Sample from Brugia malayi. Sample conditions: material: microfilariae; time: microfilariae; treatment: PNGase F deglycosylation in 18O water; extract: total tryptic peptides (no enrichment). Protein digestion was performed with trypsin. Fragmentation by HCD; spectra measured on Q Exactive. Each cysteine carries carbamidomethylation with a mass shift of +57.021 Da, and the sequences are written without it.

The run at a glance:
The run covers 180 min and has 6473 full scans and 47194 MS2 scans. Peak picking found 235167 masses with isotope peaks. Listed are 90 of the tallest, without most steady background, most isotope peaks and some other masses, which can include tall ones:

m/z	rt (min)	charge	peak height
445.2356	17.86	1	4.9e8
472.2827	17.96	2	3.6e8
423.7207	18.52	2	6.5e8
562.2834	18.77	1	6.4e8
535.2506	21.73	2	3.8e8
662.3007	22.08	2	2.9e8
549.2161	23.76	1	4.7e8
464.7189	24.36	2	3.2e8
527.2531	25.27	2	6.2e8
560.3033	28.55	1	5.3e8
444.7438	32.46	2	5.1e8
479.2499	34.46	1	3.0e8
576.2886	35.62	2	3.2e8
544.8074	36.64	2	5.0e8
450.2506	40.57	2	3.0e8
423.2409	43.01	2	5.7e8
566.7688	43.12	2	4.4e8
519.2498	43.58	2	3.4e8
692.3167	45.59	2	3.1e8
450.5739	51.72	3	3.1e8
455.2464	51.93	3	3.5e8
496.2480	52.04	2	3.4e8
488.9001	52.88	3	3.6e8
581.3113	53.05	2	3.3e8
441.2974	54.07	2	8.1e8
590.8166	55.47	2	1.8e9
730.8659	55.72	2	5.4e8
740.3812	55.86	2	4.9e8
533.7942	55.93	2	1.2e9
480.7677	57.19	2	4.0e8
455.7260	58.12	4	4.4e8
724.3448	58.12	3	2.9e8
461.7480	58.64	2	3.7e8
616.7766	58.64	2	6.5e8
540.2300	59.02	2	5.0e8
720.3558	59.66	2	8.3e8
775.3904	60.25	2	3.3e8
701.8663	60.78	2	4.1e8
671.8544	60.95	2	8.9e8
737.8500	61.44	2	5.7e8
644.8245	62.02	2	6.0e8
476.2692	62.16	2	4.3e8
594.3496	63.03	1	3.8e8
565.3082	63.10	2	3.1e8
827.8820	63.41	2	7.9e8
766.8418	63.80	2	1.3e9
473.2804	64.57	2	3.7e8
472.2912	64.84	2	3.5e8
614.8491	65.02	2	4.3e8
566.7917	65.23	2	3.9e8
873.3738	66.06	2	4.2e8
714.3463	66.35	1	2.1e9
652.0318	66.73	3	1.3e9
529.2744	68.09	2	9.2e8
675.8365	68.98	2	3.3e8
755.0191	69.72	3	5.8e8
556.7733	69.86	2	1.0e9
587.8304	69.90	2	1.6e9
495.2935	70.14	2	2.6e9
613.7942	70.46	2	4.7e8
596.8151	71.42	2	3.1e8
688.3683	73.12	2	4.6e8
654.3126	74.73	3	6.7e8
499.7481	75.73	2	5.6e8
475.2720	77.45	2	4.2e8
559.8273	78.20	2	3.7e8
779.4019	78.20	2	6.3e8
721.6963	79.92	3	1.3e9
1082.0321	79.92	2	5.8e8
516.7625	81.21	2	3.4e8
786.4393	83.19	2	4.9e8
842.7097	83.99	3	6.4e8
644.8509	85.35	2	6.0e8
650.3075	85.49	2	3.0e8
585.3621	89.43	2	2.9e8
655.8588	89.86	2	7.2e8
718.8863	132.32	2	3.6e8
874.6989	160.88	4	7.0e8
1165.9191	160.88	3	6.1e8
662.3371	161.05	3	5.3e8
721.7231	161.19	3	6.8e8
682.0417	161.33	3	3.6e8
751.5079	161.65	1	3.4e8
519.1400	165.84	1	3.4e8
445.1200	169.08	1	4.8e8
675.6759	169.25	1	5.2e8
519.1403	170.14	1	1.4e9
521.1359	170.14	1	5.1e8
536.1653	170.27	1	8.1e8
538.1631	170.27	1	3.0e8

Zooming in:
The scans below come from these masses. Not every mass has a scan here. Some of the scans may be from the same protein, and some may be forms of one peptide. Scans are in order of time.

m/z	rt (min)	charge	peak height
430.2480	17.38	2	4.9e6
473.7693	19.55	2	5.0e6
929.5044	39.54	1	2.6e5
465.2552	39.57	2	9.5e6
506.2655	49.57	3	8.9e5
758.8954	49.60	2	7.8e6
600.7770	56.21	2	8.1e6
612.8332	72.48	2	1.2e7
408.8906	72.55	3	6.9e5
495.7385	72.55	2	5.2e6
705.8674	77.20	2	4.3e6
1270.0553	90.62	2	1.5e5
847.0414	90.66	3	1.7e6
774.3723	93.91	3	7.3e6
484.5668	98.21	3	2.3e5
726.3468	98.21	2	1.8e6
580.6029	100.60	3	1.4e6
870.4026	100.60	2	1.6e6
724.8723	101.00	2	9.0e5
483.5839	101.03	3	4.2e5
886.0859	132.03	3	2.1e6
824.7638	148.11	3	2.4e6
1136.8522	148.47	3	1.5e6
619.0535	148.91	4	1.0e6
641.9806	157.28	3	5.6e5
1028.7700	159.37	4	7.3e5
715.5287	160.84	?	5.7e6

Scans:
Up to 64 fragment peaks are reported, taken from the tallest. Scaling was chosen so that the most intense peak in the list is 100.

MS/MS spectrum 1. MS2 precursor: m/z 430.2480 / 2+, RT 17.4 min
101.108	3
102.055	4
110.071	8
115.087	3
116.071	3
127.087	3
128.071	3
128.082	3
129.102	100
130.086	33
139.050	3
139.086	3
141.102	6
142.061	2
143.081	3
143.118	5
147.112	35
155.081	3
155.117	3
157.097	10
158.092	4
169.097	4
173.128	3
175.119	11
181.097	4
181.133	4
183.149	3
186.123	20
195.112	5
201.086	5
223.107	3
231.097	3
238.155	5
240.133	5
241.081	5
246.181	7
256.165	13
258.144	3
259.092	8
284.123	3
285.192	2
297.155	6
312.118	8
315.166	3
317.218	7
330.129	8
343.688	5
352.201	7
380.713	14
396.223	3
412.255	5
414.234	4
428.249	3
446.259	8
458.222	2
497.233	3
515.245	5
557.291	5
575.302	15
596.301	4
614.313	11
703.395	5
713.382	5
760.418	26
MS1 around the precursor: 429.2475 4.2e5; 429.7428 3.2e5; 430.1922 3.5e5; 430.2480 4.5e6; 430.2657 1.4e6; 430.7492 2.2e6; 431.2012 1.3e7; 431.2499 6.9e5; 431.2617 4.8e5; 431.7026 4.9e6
Labelled peaks:
* 147.112 = y(1) +K
* 246.181 = y(2) +V
* 317.218 = y(3) +A
* 446.259 = y(4) +E
* 575.302 = y(5) +E
* 703.395 = y(6) +K
* 352.201 = y(6)++
* 760.418 = y(7) +G
* 380.713 = y(7)++
* 157.097 = b(2) +VG
* 285.192 = b(3) +K
* 414.234 = b(4) +E
* 614.313 = b(6) +EA
* 713.382 = b(7) +V
* 130.086 = y(1)-NH3
* 428.249 = y(4)-H2O
* 557.291 = y(5)-H2O
* 343.688 = y(6)-NH3++
* 139.086 = b(2)-H2O
* 396.223 = b(4)-H2O
* 596.301 = b(6)-H2O
* 129.102 = a(2)
* 186.123 = GK internal
* 201.086 = EA internal
* 231.097 = EE-CO internal
* 240.133 = KE-H2O internal
* 241.081 = EE-H2O internal
* 258.144 = KE internal
* 259.092 = EE internal
* 297.155 = GKE-H2O internal
* 312.118 = EEA-H2O internal
* 315.166 = GKE internal
* 330.129 = EEA internal
* 458.222 = KEEA internal
* 101.108 = imm K
* 102.055 = imm E
Peptide call: VGKEEAVK (prob. 0.99)

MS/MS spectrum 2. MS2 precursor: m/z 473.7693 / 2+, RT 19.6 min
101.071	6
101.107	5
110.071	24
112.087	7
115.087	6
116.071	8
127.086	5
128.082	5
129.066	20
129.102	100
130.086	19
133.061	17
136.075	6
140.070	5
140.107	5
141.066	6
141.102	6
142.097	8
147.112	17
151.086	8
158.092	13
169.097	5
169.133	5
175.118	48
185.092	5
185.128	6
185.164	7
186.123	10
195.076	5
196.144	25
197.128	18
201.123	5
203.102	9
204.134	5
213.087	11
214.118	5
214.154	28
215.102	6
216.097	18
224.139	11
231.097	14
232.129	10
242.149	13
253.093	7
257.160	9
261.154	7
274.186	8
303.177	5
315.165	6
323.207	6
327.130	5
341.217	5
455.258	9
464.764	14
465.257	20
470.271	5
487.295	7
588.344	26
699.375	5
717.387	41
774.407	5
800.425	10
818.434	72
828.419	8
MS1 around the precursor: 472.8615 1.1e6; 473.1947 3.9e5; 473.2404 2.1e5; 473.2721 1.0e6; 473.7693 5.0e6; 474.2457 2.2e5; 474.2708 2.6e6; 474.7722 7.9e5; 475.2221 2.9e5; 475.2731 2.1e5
Labelled peaks:
* 175.118 = y(1) +R
* 274.186 = y(2) +V
* 487.295 = y(4) +NV
* 588.344 = y(5) +T
* 717.387 = y(6) +E
* 818.434 = y(7) +T
* 158.092 = y(1)-NH3
* 257.160 = y(2)-NH3
* 470.271 = y(4)-NH3
* 699.375 = y(6)-H2O
* 800.425 = y(7)-H2O
* 101.107 = a(1)
* 464.764 = p-H2O++
* 465.257 = p-NH3++
* 315.165 = TNV internal
* 112.087 = imm R-NH3
Peptide call: KTETNVVR (prob. 0.99)

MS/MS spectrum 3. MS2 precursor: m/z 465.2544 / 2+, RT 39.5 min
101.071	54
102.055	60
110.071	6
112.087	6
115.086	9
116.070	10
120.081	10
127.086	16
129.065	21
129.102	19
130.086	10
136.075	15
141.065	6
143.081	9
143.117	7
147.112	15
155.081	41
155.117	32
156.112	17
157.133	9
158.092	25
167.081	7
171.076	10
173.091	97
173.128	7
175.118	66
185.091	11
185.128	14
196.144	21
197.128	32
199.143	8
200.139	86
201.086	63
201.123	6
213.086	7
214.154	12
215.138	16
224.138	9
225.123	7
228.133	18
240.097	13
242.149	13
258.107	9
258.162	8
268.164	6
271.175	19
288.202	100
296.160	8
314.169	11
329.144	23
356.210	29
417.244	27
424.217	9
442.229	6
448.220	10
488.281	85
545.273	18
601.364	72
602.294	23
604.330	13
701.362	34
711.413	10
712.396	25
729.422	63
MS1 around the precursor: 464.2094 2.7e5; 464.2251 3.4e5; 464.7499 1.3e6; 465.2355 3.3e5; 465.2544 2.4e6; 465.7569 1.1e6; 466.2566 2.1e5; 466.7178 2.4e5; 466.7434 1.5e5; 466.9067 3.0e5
Labelled peaks:
* 175.118 = y(1) +R
* 288.202 = y(2) +I
* 417.244 = y(3) +E
* 488.281 = y(4) +A
* 601.364 = y(5) +L
* 729.422 = y(6) +Q
* 201.086 = b(2) +AE
* 329.144 = b(3) +Q
* 442.229 = b(4) +L
* 158.092 = y(1)-NH3
* 271.175 = y(2)-NH3
* 711.413 = y(6)-H2O
* 712.396 = y(6)-NH3
* 356.210 = y(6)-H2O++
* 424.217 = b(4)-H2O
* 173.091 = a(2)
* 157.133 = LA-CO internal
* 185.128 = LA internal
* 214.154 = QL-CO internal
* 240.097 = EQ-H2O internal
* 242.149 = QL internal
* 258.107 = EQ internal
* 296.160 = LAE-H2O internal
* 314.169 = LAE internal
* 101.071 = imm Q
* 102.055 = imm E
* 112.087 = imm R-NH3
Peptide call: AEQLAEIR (prob. 0.99)

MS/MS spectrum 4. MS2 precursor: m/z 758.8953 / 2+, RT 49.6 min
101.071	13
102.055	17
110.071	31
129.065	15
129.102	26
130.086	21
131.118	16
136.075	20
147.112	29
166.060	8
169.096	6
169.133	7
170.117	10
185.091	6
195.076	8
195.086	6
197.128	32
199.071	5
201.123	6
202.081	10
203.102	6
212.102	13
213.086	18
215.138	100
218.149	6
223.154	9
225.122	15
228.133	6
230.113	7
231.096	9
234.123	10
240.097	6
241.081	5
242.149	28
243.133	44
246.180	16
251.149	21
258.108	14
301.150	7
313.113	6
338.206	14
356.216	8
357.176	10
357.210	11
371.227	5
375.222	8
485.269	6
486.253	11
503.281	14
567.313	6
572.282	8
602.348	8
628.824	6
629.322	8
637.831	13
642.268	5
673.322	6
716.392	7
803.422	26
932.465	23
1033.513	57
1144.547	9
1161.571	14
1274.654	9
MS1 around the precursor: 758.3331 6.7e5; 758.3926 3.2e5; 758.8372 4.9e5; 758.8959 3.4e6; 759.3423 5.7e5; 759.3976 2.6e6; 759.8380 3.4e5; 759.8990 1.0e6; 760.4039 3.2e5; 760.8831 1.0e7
Labelled peaks:
* 147.112 = y(1) +K
* 246.180 = y(2) +V
* 375.222 = y(3) +E
* 503.281 = y(4) +Q
* 602.348 = y(5) +V
* 716.392 = y(6) +N
* 803.422 = y(7) +S
* 932.465 = y(8) +E
* 1033.513 = y(9) +T
* 1161.571 = y(10) +Q
* 1274.654 = y(11) +L
* 637.831 = y(11)++
* 243.133 = b(2) +EI
* 356.216 = b(3) +L
* 129.102 = y(1)-H2O
* 130.086 = y(1)-NH3
* 357.210 = y(3)-H2O
* 485.269 = y(4)-H2O
* 486.253 = y(4)-NH3
* 1144.547 = y(10)-NH3
* 572.282 = y(10)-H2O++
* 628.824 = y(11)-H2O++
* 629.322 = y(11)-NH3++
* 225.122 = b(2)-H2O
* 338.206 = b(3)-H2O
* 567.313 = b(5)-H2O
* 102.055 = a(1)
* 215.138 = a(2)
* 202.081 = SN internal
* 203.102 = TE-CO internal
* 212.102 = QT-H2O internal
* 213.086 = TE-H2O internal
* 228.133 = VQ internal
* 230.113 = QT internal
* 231.096 = TE internal
* 240.097 = QE-H2O internal
* 242.149 = LQ internal
* 258.108 = QE internal
* 301.150 = SNV internal
* 357.176 = VQE internal
* 101.071 = imm Q
Peptide call: EILQTESNVQEVK (prob. 0.99)

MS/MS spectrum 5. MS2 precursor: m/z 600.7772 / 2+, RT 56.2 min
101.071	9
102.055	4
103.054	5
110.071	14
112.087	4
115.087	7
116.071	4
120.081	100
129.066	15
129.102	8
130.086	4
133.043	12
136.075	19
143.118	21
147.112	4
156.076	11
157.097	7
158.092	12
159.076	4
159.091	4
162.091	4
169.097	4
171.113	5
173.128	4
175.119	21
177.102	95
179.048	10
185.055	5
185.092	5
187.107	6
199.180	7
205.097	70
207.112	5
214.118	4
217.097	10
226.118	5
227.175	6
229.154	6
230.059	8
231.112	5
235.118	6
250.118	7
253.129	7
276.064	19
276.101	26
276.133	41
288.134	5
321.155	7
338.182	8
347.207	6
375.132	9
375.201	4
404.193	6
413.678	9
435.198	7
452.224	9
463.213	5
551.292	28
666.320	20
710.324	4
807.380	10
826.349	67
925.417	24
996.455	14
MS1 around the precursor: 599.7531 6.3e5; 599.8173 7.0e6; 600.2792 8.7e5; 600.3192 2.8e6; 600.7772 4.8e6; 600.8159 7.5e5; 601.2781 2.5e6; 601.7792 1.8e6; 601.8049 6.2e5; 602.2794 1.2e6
Labelled peaks:
* 175.119 = y(1) +R
* 338.182 = y(2) +Y
* 452.224 = y(3) +N
* 551.292 = y(4) +V
* 666.320 = y(5) +D
* 826.349 = y(6) +C
* 413.678 = y(6)++
* 925.417 = y(7) +V
* 463.213 = y(7)++
* 996.455 = y(8) +A
* 205.097 = b(2) +GF
* 276.133 = b(3) +A
* 375.201 = b(4) +V
* 158.092 = y(1)-NH3
* 321.155 = y(2)-NH3
* 435.198 = y(3)-NH3
* 177.102 = a(2)
* 347.207 = a(4)
* 143.118 = AV-CO internal
* 171.113 = AV internal
* 214.118 = VN internal
* 276.064 = CD internal
* 375.132 = VCD internal
* 112.087 = imm R-NH3
* 120.081 = imm F
* 133.043 = imm C(cam)
* 136.075 = imm Y
Peptide call: GFAVCDVNYR (prob. 0.99)

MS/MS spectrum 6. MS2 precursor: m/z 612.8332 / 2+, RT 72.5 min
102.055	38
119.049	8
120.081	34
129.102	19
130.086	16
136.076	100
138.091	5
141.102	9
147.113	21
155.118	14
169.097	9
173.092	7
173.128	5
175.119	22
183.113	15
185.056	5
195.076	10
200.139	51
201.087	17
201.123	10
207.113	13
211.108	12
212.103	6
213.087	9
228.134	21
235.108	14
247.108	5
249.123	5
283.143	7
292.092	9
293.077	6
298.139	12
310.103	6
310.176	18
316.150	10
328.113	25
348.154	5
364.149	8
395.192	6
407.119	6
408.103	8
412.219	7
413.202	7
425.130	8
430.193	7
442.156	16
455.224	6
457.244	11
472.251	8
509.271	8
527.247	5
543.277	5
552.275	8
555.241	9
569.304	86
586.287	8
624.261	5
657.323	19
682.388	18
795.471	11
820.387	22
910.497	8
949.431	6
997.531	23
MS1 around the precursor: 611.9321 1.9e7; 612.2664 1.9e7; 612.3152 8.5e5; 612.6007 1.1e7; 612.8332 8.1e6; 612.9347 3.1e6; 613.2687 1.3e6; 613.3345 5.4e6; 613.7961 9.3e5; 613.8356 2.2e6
Labelled peaks:
* 175.119 = y(1) +R
* 472.251 = y(4) +PAE
* 569.304 = y(5) +P
* 682.388 = y(6) +L
* 795.471 = y(7) +L
* 910.497 = y(8) +D
* 997.531 = y(9) +S
* 228.134 = b(2) +NL
* 430.193 = b(4) +SD
* 543.277 = b(5) +L
* 455.224 = y(4)-NH3
* 552.275 = y(5)-NH3
* 211.108 = b(2)-NH3
* 298.139 = b(3)-NH3
* 200.139 = a(2)
* 316.150 = LSD internal
* 395.192 = PPAE internal
* 102.055 = imm E
Peptide call: NLSDLLPPAER (prob. 0.99)
Likely interfering peptide: NPDDISNEEYAEFYK, charge 3, m/z 611.93; its peaks: y(1) 147.113, b(2) 212.103, y(2) 310.176, b(4) 442.156, y(3) 457.244, b(5) 555.241, y(4) 586.287, y(5) 657.323, y(6) 820.387, y(7) 949.431

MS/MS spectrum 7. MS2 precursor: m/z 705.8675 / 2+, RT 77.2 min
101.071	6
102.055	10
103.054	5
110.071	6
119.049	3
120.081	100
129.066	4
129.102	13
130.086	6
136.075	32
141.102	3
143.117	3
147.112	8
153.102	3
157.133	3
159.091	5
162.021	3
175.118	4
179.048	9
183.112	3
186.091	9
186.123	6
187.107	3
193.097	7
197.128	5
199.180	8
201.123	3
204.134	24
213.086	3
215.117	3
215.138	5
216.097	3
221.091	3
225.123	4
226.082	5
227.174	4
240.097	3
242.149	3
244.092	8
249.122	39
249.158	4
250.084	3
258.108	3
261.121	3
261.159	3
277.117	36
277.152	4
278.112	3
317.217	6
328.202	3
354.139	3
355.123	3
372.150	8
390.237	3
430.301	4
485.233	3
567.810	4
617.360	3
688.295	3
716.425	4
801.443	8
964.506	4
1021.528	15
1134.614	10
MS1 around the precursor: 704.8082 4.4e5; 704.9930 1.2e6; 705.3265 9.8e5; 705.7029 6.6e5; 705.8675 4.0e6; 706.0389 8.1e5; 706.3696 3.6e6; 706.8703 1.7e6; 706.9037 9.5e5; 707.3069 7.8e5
Labelled peaks:
* 147.112 = y(1) +K
* 204.134 = y(2) +G
* 317.217 = y(3) +I
* 430.301 = y(4) +L
* 801.443 = y(7) +NEQ
* 964.506 = y(8) +Y
* 1021.528 = y(9) +G
* 1134.614 = y(10) +L
* 567.810 = y(10)++
* 277.117 = b(2) +FE
* 129.102 = y(1)-H2O
* 130.086 = y(1)-NH3
* 186.123 = y(2)-H2O
* 187.107 = y(2)-NH3
* 249.122 = a(2)
* 193.097 = GY-CO internal
* 199.180 = LI-CO internal
* 216.097 = NE-CO internal
* 221.091 = GY internal
* 226.082 = NE-H2O internal
* 227.174 = LI internal
* 240.097 = EQ-H2O internal
* 242.149 = QL internal
* 244.092 = NE internal
* 258.108 = EQ internal
* 278.112 = YN internal
* 354.139 = NEQ-H2O internal
* 372.150 = NEQ internal
* 485.233 = NEQL internal
* 101.071 = imm Q
* 102.055 = imm E
* 120.081 = imm F
* 136.075 = imm Y
Peptide call: FELGYNEQLIGK (prob. 0.99)

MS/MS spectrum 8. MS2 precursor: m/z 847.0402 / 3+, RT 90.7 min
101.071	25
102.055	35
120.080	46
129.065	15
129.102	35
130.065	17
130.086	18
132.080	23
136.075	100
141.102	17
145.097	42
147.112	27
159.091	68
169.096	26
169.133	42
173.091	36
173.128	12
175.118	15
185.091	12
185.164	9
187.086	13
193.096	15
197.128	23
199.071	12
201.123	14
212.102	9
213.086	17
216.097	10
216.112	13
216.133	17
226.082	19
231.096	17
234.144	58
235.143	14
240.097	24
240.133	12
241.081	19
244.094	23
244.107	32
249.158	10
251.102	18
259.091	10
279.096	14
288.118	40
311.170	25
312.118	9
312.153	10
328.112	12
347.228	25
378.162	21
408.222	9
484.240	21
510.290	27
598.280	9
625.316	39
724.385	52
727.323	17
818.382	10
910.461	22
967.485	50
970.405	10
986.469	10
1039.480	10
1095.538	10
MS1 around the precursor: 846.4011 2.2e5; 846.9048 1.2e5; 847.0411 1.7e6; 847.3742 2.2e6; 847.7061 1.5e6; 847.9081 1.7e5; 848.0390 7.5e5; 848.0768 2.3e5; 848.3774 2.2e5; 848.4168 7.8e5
Labelled peaks:
* 147.112 = y(1) +K
* 234.144 = y(2) +S
* 347.228 = y(3) +L
* 510.290 = y(4) +Y
* 625.316 = y(5) +D
* 724.385 = y(6) +V
* 910.461 = y(7) +W
* 967.485 = y(8) +G
* 1095.538 = y(9) +Q
* 173.091 = b(2) +TA
* 288.118 = b(3) +D
* 484.240 = b(5) +PV
* 598.280 = b(6) +N
* 727.323 = b(7) +E
* 970.405 = b(9) +NE
* 129.102 = y(1)-H2O
* 130.086 = y(1)-NH3
* 216.133 = y(2)-H2O
* 145.097 = a(2)
* 169.133 = PV-CO internal
* 173.128 = LS-CO internal
* 185.091 = DP-CO internal
* 197.128 = PV internal
* 201.123 = LS internal
* 213.086 = DP internal
* 216.097 = NE-CO internal
* 216.112 = GW-CO internal
* 226.082 = NE-H2O internal
* 231.096 = TE internal
* 241.081 = EE-H2O internal
* 244.094 = NE internal
* 244.107 = GW internal
* 251.102 = DY-CO internal
* 259.091 = EE internal
* 279.096 = DY internal
* 311.170 = PVN internal
* 312.153 = DPV internal
* 378.162 = VDY internal
* 101.071 = imm Q
* 102.055 = imm E
* 136.075 = imm Y
* 159.091 = imm W
Peptide call: TADPVNENEDTEEQGWVDYLSK (prob. 0.99)

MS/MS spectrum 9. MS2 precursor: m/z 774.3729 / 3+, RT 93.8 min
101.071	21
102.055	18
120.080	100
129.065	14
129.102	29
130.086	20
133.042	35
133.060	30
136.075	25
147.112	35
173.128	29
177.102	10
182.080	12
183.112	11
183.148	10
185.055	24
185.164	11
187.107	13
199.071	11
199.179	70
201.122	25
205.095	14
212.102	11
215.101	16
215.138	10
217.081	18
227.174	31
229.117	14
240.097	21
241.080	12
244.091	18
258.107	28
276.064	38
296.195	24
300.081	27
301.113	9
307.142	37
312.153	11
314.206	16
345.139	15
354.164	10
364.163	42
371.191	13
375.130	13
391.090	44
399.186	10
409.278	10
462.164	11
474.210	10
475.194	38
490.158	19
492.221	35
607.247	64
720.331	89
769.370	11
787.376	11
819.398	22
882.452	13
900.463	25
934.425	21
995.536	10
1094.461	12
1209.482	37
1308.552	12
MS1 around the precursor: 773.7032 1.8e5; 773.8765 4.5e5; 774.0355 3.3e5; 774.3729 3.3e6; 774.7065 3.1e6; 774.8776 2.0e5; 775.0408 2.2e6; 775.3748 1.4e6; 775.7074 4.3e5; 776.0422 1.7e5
Labelled peaks:
* 147.112 = y(1) +K
* 307.142 = y(2) +C
* 364.163 = y(3) +G
* 492.221 = y(4) +Q
* 607.247 = y(5) +D
* 720.331 = y(6) +I
* 819.398 = y(7) +V
* 934.425 = y(8) +D
* 1094.461 = y(9) +C
* 1209.482 = y(10) +D
* 1308.552 = y(11) +V
* 227.174 = b(2) +LI
* 314.206 = b(3) +S
* 900.463 = b(8)
* 129.102 = y(1)-H2O
* 130.086 = y(1)-NH3
* 474.210 = y(4)-H2O
* 475.194 = y(4)-NH3
* 296.195 = b(3)-H2O
* 409.278 = b(4)-H2O
* 882.452 = b(8)-H2O
* 995.536 = b(9)-H2O
* 199.179 = a(2)
* 173.128 = IS-CO internal
* 183.112 = IS-H2O internal
* 187.107 = VD-CO internal
* 199.071 = SE-H2O internal
* 201.122 = IS internal
* 215.101 = VD internal
* 217.081 = SE internal
* 229.117 = ID internal
* 240.097 = EQ-H2O internal
* 244.091 = DQ internal
* 258.107 = EQ internal
* 276.064 = DC internal
* 301.113 = DQG internal
* 345.139 = SEQ internal
* 371.191 = QEL internal
* 375.130 = VDC internal
* 391.090 = DCD internal
* 490.158 = VDCD internal
* 101.071 = imm Q
* 102.055 = imm E
* 133.042 = imm C(cam)
Peptide call: LISLSEQELVDCDVIDQGCK (prob. 0.99)

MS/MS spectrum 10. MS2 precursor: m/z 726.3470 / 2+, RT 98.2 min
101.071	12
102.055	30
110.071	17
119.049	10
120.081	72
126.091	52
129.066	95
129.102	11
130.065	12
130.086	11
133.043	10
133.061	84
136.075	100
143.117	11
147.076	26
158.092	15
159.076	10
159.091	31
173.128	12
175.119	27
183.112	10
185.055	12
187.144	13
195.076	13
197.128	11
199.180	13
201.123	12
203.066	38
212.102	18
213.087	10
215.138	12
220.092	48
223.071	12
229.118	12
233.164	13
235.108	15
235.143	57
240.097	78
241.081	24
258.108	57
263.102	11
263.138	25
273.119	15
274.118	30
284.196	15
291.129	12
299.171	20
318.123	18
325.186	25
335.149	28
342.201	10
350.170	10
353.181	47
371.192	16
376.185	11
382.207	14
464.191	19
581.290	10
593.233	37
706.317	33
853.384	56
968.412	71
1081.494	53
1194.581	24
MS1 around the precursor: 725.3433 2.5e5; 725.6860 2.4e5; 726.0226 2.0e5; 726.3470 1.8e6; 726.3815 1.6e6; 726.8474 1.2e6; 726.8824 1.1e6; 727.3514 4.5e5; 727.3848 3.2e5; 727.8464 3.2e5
Labelled peaks:
* 175.119 = y(1) +R
* 335.149 = y(2) +C
* 464.191 = y(3) +E
* 593.233 = y(4) +E
* 706.317 = y(5) +L
* 853.384 = y(6) +F
* 968.412 = y(7) +D
* 1081.494 = y(8) +L
* 1194.581 = y(9) +I
* 258.108 = b(2) +EQ
* 371.192 = b(3) +I
* 158.092 = y(1)-NH3
* 318.123 = y(2)-NH3
* 240.097 = b(2)-H2O
* 241.081 = b(2)-NH3
* 353.181 = b(3)-H2O
* 581.290 = b(5)-H2O
* 102.055 = a(1)
* 201.123 = LD-CO internal
* 229.118 = LD internal
* 235.108 = DF-CO internal
* 263.102 = DF internal
* 342.201 = ILD internal
* 376.185 = LDF internal
* 101.071 = imm Q
* 120.081 = imm F
* 133.043 = imm C(cam)
Peptide call: EQILDFLEECR (prob. 0.99)

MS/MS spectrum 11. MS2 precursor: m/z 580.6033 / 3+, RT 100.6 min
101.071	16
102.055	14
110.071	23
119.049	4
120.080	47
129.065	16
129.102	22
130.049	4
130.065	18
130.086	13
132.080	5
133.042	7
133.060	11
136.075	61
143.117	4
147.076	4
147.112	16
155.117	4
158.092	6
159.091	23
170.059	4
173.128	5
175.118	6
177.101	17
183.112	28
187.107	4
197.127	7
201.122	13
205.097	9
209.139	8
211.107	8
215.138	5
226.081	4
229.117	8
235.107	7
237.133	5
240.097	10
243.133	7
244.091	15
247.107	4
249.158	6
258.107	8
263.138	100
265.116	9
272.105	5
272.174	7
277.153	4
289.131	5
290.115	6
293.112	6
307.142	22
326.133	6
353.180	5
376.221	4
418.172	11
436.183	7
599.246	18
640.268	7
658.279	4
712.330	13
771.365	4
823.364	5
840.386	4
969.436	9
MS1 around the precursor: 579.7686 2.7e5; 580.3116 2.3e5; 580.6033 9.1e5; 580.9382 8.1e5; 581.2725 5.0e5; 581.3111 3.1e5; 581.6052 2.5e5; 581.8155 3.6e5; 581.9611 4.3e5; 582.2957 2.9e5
Labelled peaks:
* 147.112 = y(1) +K
* 307.142 = y(2) +C
* 436.183 = y(3) +E
* 599.246 = y(4) +Y
* 712.330 = y(5) +L
* 840.386 = y(6) +Q
* 969.436 = y(7) +E
* 229.117 = b(2) +EV
* 658.279 = b(5) +DQW
* 771.365 = b(6) +I
* 129.102 = y(1)-H2O
* 130.086 = y(1)-NH3
* 289.131 = y(2)-H2O
* 290.115 = y(2)-NH3
* 418.172 = y(3)-H2O
* 823.364 = y(6)-NH3
* 211.107 = b(2)-H2O
* 326.133 = b(3)-H2O
* 640.268 = b(5)-H2O
* 102.055 = a(1)
* 201.122 = a(2)
* 101.071 = imm Q
* 133.042 = imm C(cam)
* 136.075 = imm Y
* 159.091 = imm W
Peptide call: EVDQWIEQLYECK (prob. 0.99)

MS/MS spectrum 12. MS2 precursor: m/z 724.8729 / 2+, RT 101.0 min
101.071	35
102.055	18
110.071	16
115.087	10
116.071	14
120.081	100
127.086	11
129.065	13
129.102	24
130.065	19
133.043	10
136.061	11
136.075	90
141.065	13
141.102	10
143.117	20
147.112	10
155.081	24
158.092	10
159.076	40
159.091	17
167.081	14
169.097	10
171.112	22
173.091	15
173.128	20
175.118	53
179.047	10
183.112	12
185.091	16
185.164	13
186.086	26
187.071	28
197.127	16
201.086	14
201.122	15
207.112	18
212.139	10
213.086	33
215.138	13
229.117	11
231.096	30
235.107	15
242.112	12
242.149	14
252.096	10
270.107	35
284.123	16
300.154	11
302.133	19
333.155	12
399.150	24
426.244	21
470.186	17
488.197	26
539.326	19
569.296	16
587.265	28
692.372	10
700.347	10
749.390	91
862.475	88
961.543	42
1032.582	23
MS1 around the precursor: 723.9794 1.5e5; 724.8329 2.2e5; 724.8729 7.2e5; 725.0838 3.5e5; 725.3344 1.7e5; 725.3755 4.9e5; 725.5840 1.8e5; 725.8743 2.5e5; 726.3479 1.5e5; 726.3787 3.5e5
Labelled peaks:
* 175.118 = y(1) +R
* 692.372 = y(5)
* 749.390 = y(6) +G
* 862.475 = y(7) +L
* 961.543 = y(8) +V
* 1032.582 = y(9) +A
* 187.071 = b(2) +DA
* 488.197 = b(5) +TEA
* 587.265 = b(6) +V
* 700.347 = b(7) +L
* 158.092 = y(1)-NH3
* 270.107 = b(3)-H2O
* 399.150 = b(4)-H2O
* 470.186 = b(5)-H2O
* 159.076 = a(2)
* 143.117 = AV-CO internal
* 155.081 = AT-H2O internal
* 171.112 = AV internal
* 173.091 = AT internal
* 186.086 = GQ internal
* 201.086 = EA internal
* 213.086 = TE-H2O internal
* 231.096 = TE internal
* 284.123 = ATE-H2O internal
* 300.154 = EAV internal
* 302.133 = ATE internal
* 333.155 = GQF internal
* 101.071 = imm Q
* 102.055 = imm E
* 120.081 = imm F
Peptide call: DATEAVLGQFLER (prob. 0.99)

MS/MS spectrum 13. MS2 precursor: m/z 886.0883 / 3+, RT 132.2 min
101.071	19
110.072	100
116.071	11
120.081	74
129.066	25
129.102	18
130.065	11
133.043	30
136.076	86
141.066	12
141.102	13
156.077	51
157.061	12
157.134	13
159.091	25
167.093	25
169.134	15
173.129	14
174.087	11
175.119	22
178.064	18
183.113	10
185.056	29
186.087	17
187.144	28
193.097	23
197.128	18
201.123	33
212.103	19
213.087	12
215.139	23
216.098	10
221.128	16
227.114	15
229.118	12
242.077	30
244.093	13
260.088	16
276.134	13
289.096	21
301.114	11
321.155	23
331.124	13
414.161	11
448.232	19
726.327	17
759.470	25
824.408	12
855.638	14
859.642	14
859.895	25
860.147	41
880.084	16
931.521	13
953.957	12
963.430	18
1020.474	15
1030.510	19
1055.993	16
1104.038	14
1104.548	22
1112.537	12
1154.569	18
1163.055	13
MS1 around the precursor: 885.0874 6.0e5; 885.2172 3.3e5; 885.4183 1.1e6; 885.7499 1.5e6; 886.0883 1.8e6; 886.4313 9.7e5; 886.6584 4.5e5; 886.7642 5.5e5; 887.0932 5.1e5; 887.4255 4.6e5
Labelled peaks:
* 175.119 = y(1) +R
* 759.470 = y(7)
* 931.521 = y(9) +GN(+0.98)
* 1030.510 = y(19)++
* 1104.038 = y(20)++ +F
* 1154.569 = y(21)++ +T
* 129.066 = b(2) +GA
* 186.087 = b(3) +G
* 101.071 = a(2)
* 880.084 = p-H2O+++
* 301.114 = GQD internal
* 110.072 = imm H
* 120.081 = imm F
* 136.076 = imm Y
* 1104.548 = y(20)++ isotope
Peptide call: GAGYTFGQDISETFNHGN(+0.98)GLTLISR (prob. 0.70)

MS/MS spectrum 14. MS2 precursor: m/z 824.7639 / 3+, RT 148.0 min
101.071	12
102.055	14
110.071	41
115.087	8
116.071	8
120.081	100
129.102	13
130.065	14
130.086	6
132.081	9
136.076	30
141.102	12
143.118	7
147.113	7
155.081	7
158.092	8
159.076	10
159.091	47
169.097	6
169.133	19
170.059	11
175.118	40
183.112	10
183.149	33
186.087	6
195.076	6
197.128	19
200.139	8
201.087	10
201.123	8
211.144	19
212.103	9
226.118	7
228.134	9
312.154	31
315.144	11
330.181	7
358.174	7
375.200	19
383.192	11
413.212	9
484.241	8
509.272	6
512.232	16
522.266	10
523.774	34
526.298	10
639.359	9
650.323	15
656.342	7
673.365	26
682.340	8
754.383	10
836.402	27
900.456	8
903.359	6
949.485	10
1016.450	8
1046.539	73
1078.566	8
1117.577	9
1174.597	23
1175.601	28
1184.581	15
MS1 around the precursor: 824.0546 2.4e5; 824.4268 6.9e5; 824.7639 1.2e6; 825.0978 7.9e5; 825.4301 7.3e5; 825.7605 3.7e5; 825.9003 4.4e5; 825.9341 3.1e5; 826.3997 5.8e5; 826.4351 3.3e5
Labelled peaks:
* 175.118 = y(1) +R
* 375.200 = y(3) +AE
* 522.266 = y(4) +F
* 650.323 = y(5) +Q
* 836.402 = y(6) +W
* 949.485 = y(7) +L
* 1046.539 = y(8) +P
* 523.774 = y(8)++
* 1117.577 = y(9) +A
* 1174.597 = y(10) +G
* 413.212 = b(4)
* 526.298 = b(5) +L
* 673.365 = b(6) +F
* 1184.581 = b(11)
* 158.092 = y(1)-NH3
* 358.174 = y(3)-NH3
* 509.272 = b(5)-NH3
* 656.342 = b(6)-NH3
* 143.118 = a(2)
* 141.102 = AP-CO internal
* 169.097 = AP internal
* 169.133 = PV-CO internal
* 183.149 = PL-CO internal
* 186.087 = GQ internal
* 197.128 = PV internal
* 200.139 = NL-CO internal
* 201.087 = AE internal
* 211.144 = PL internal
* 226.118 = GAP internal
* 228.134 = NL internal
* 312.154 = PVD internal
* 315.144 = WQ internal
* 383.192 = PVDA internal
* 512.232 = PVDAE internal
* 101.071 = imm Q
* 102.055 = imm E
* 120.081 = imm F
* 159.091 = imm W
* 1175.601 = y(10) isotope
Peptide call: LGQNLFPVDAEIGAPLWQFAER at M+1 (prob. 0.99)

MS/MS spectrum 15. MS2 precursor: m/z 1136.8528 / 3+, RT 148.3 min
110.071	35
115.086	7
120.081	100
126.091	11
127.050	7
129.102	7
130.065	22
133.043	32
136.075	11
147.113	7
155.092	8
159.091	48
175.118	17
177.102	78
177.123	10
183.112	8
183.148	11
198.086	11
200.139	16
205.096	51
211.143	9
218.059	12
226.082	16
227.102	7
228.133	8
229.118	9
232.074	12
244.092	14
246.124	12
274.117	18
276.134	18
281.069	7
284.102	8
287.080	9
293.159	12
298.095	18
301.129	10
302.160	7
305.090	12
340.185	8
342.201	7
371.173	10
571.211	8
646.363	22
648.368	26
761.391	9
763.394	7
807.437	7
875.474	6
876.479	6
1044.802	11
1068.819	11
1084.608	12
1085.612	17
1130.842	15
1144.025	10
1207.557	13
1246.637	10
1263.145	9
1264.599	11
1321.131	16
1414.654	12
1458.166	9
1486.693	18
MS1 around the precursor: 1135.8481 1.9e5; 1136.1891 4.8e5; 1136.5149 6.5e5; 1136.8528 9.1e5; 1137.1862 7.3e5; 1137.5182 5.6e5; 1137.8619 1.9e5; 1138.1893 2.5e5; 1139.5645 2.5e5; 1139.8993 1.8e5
Labelled peaks: no ion series assigned
Peptide call: no reliable match

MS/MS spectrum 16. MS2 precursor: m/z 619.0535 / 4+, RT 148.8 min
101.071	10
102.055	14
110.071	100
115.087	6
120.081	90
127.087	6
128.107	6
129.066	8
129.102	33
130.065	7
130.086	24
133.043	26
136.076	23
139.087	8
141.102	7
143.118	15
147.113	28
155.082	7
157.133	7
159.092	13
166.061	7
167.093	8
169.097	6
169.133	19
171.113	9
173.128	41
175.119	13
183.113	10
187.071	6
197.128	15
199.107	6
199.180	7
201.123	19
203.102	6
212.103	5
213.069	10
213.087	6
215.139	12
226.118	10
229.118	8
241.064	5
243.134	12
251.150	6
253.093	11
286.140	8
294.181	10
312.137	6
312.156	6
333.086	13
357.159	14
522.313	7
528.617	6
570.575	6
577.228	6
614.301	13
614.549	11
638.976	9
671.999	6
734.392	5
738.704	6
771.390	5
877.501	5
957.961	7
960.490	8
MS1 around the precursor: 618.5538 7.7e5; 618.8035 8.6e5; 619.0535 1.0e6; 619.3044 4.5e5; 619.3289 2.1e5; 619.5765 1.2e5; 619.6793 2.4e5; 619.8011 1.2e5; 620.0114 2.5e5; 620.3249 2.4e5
Labelled peaks:
* 147.113 = y(1) +K
* 294.181 = y(2) +F
* 877.501 = y(7)
* 957.961 = y(16)++
* 638.976 = y(16)+++
* 671.999 = y(17)+++ +V
* 738.704 = y(19)+++ +VT
* 357.159 = b(3) +CPV
* 570.575 = b(15)+++
* 129.102 = y(1)-H2O
* 130.086 = y(1)-NH3
* 133.043 = a(1)
* 169.133 = PV-CO internal
* 173.128 = VT-CO internal
* 183.113 = VT-H2O internal
* 197.128 = PV internal
* 201.123 = VT internal
* 215.139 = LE-CO internal
* 229.118 = DL internal
* 243.134 = LE internal
* 253.093 = HD internal
* 333.086 = CGD internal
* 101.071 = imm Q
* 102.055 = imm E
* 110.071 = imm H
* 120.081 = imm F
Peptide call: CPVTVCGDVHGQFHDLLELFK at M+2 (prob. 0.90)

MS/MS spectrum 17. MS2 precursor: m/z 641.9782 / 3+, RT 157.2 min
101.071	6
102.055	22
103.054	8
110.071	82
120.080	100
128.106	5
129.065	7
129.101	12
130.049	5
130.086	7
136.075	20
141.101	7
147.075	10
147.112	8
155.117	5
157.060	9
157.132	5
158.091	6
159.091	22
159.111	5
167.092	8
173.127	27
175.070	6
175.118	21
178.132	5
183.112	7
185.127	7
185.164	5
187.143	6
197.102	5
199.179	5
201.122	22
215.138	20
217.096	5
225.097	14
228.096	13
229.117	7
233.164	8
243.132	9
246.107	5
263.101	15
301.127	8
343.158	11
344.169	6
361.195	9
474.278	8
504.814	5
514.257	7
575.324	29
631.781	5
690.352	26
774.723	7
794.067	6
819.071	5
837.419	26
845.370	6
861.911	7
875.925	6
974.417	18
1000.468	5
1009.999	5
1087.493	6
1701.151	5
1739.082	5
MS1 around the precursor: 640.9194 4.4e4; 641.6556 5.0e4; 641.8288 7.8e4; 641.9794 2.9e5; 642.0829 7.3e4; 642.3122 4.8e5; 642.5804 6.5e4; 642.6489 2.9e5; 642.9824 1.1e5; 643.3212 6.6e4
Labelled peaks:
* 175.118 = y(1) +R
* 361.195 = y(2) +W
* 474.278 = y(3) +L
* 575.324 = y(4) +T
* 690.352 = y(5) +D
* 837.419 = y(6) +F
* 175.070 = b(2) +SS
* 246.107 = b(3) +A
* 845.370 = b(8)
* 974.417 = b(9) +E
* 1087.493 = b(10) +L
* 158.091 = y(1)-NH3
* 344.169 = y(2)-NH3
* 157.060 = b(2)-H2O
* 228.096 = b(3)-H2O
* 147.075 = a(2)
* 157.132 = AL-CO internal
* 173.127 = LS-CO internal
* 183.112 = LS-H2O internal
* 185.127 = AL internal
* 187.143 = TL-CO internal
* 197.102 = SH-CO internal
* 201.122 = LS internal
* 215.138 = TL internal
* 225.097 = SH internal
* 243.132 = EL internal
* 263.101 = FD internal
* 102.055 = imm E
* 110.071 = imm H
* 120.080 = imm F
* 159.091 = imm W
Peptide call: SSALSHFDELFDTLWR (prob. 0.99)

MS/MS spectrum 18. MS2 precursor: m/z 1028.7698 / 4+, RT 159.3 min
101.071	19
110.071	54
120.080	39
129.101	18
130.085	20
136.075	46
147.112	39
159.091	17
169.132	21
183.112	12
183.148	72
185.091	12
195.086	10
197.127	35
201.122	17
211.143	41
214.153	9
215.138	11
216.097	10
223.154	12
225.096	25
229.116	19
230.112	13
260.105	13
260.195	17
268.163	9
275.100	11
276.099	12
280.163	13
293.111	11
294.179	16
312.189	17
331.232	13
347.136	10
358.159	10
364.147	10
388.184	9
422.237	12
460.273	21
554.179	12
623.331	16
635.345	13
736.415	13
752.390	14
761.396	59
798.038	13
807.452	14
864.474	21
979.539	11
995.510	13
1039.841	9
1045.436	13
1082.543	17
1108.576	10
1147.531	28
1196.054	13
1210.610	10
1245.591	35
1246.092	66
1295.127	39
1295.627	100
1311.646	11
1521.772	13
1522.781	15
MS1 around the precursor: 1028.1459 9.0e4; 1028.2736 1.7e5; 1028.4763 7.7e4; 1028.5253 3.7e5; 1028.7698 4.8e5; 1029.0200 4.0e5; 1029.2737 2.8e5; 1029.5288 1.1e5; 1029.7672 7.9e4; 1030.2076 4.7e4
Labelled peaks:
* 147.112 = y(1) +K
* 260.195 = y(2) +L
* 331.232 = y(3) +A
* 460.273 = y(4) +E
* 623.331 = y(5) +Y
* 736.415 = y(6) +L
* 864.474 = y(7) +Q
* 995.510 = y(8) +M
* 1082.543 = y(9) +S
* 1210.610 = y(10) +Q
* 1311.646 = y(11) +T
* 1521.772 = y(13) +PL
* 761.396 = y(13)++
* 185.091 = b(2) +SP
* 635.345 = b(6)
* 1147.531 = b(21)++
* 1196.054 = b(22)++ +P
* 1245.591 = b(23)++ +V
* 1295.127 = b(24)++ +V
* 129.101 = y(1)-H2O
* 130.085 = y(1)-NH3
* 752.390 = y(13)-H2O++
* 280.163 = b(3)-H2O
* 169.132 = PV-CO internal
* 183.112 = LS-H2O internal
* 183.148 = PL-CO internal
* 195.086 = HG internal
* 197.127 = PV internal
* 201.122 = LS internal
* 211.143 = PL internal
* 215.138 = LT internal
* 216.097 = QS internal
* 225.096 = SH internal
* 229.116 = LD internal
* 230.112 = TQ internal
* 260.105 = MQ internal
* 268.163 = PVA internal
* 275.100 = YE-H2O internal
* 293.111 = YE internal
* 294.179 = PLT-H2O internal
* 312.189 = PLT internal
* 347.136 = QSM internal
* 364.147 = YEA internal
* 101.071 = imm Q
* 110.071 = imm H
* 120.080 = imm F
* 136.075 = imm Y
* 1246.092 = b(23)++ isotope
* 1295.627 = b(24)++ isotope
* 1522.781 = y(13) isotope
Peptide call: SPLSHLDQLSTPVAFFHGEDDPVVPLTQSMQLYEALK at M+2 (prob. 0.90)

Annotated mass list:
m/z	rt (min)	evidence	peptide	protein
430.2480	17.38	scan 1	VGKEEAVK	60S ribosomal protein L11, putative (A0A0J9Y7T7)
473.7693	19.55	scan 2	KTETNVVR	bma-let-92.1
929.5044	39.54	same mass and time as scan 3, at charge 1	AEQLAEIR	60S ribosomal protein L11, putative (A0A0J9Y7T7)
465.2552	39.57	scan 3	AEQLAEIR	60S ribosomal protein L11, putative (A0A0J9Y7T7)
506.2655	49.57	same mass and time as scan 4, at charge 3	EILQTESNVQEVK	bma-let-92.1
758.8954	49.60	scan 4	EILQTESNVQEVK	bma-let-92.1
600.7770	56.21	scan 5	GFAVCDVNYR	bma-dpf-4
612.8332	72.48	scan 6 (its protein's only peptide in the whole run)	NLSDLLPPAER	Bma-deb-1 (rests on one peptide)
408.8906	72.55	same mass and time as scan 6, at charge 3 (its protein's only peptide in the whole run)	NLSDLLPPAER	Bma-deb-1 (rests on one peptide)
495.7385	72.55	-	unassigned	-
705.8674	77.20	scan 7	FELGYNEQLIGK	bma-dpf-4
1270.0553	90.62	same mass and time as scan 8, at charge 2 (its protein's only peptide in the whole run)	TADPVNENEDTEEQGWVDYLSK	bma-atg-18.1 (rests on one peptide)
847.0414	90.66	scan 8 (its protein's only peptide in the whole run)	TADPVNENEDTEEQGWVDYLSK	bma-atg-18.1 (rests on one peptide)
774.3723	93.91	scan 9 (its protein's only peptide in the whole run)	LISLSEQELVDCDVIDQGCK	Uncharacterized protein (A0A4E9G181) (rests on one peptide)
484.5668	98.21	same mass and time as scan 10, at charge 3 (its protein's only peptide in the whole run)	EQILDFLEECR	Bma-ctn-1 (rests on one peptide)
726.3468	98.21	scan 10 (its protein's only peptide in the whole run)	EQILDFLEECR	Bma-ctn-1 (rests on one peptide)
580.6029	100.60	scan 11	EVDQWIEQLYECK	a variant or close relative of bma-let-92.1
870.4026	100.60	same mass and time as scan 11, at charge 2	EVDQWIEQLYECK	a variant or close relative of bma-let-92.1
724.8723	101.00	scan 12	DATEAVLGQFLER	Protein VAC14 homolog (A0A1I9GCR7)
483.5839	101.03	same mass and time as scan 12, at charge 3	DATEAVLGQFLER	Protein VAC14 homolog (A0A1I9GCR7)
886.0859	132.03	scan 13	GAGYTFGQDISETFNHGN(+0.98)GLTLISR (uncertain)	bma-let-92.1, if the peptide is right
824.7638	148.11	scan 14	LGQNLFPVDAEIGAPLWQFAER at M+1	bma-dpf-4
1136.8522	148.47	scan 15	unassigned	-
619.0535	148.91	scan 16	CPVTVCGDVHGQFHDLLELFK at M+2	bma-let-92.1
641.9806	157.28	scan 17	SSALSHFDELFDTLWR	Protein VAC14 homolog (A0A1I9GCR7)
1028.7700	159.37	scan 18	SPLSHLDQLSTPVAFFHGEDDPVVPLTQSMQLYEALK at M+2	bma-dpf-4
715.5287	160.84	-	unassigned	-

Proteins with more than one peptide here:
- Scans 1 and 3: 2 peptides of 60S ribosomal protein L11, putative (Bm13718, A0A0J9Y7T7). These scans cover residues 4-11 and 164-171 of its 195 residues.
- Scans 2, 4, 11 and 16: 4 peptides of Serine/threonine-protein phosphatase (bma-let-92.1, A0A0K0K0W1) or of its close relatives. Scan 13 may belong here too.
- Scans 5, 7, 14 and 18: 4 peptides of BMA-DPF-4 (bma-dpf-4, A0A0K0J8Y7). These scans cover residues 254-275, 427-436, 523-534 and 546-582 of its 644 residues.
- Scans 12 and 17: 2 peptides of Protein VAC14 homolog (Bm4812, A0A1I9GCR7). These scans cover residues 148-163 and 256-268 of its 717 residues.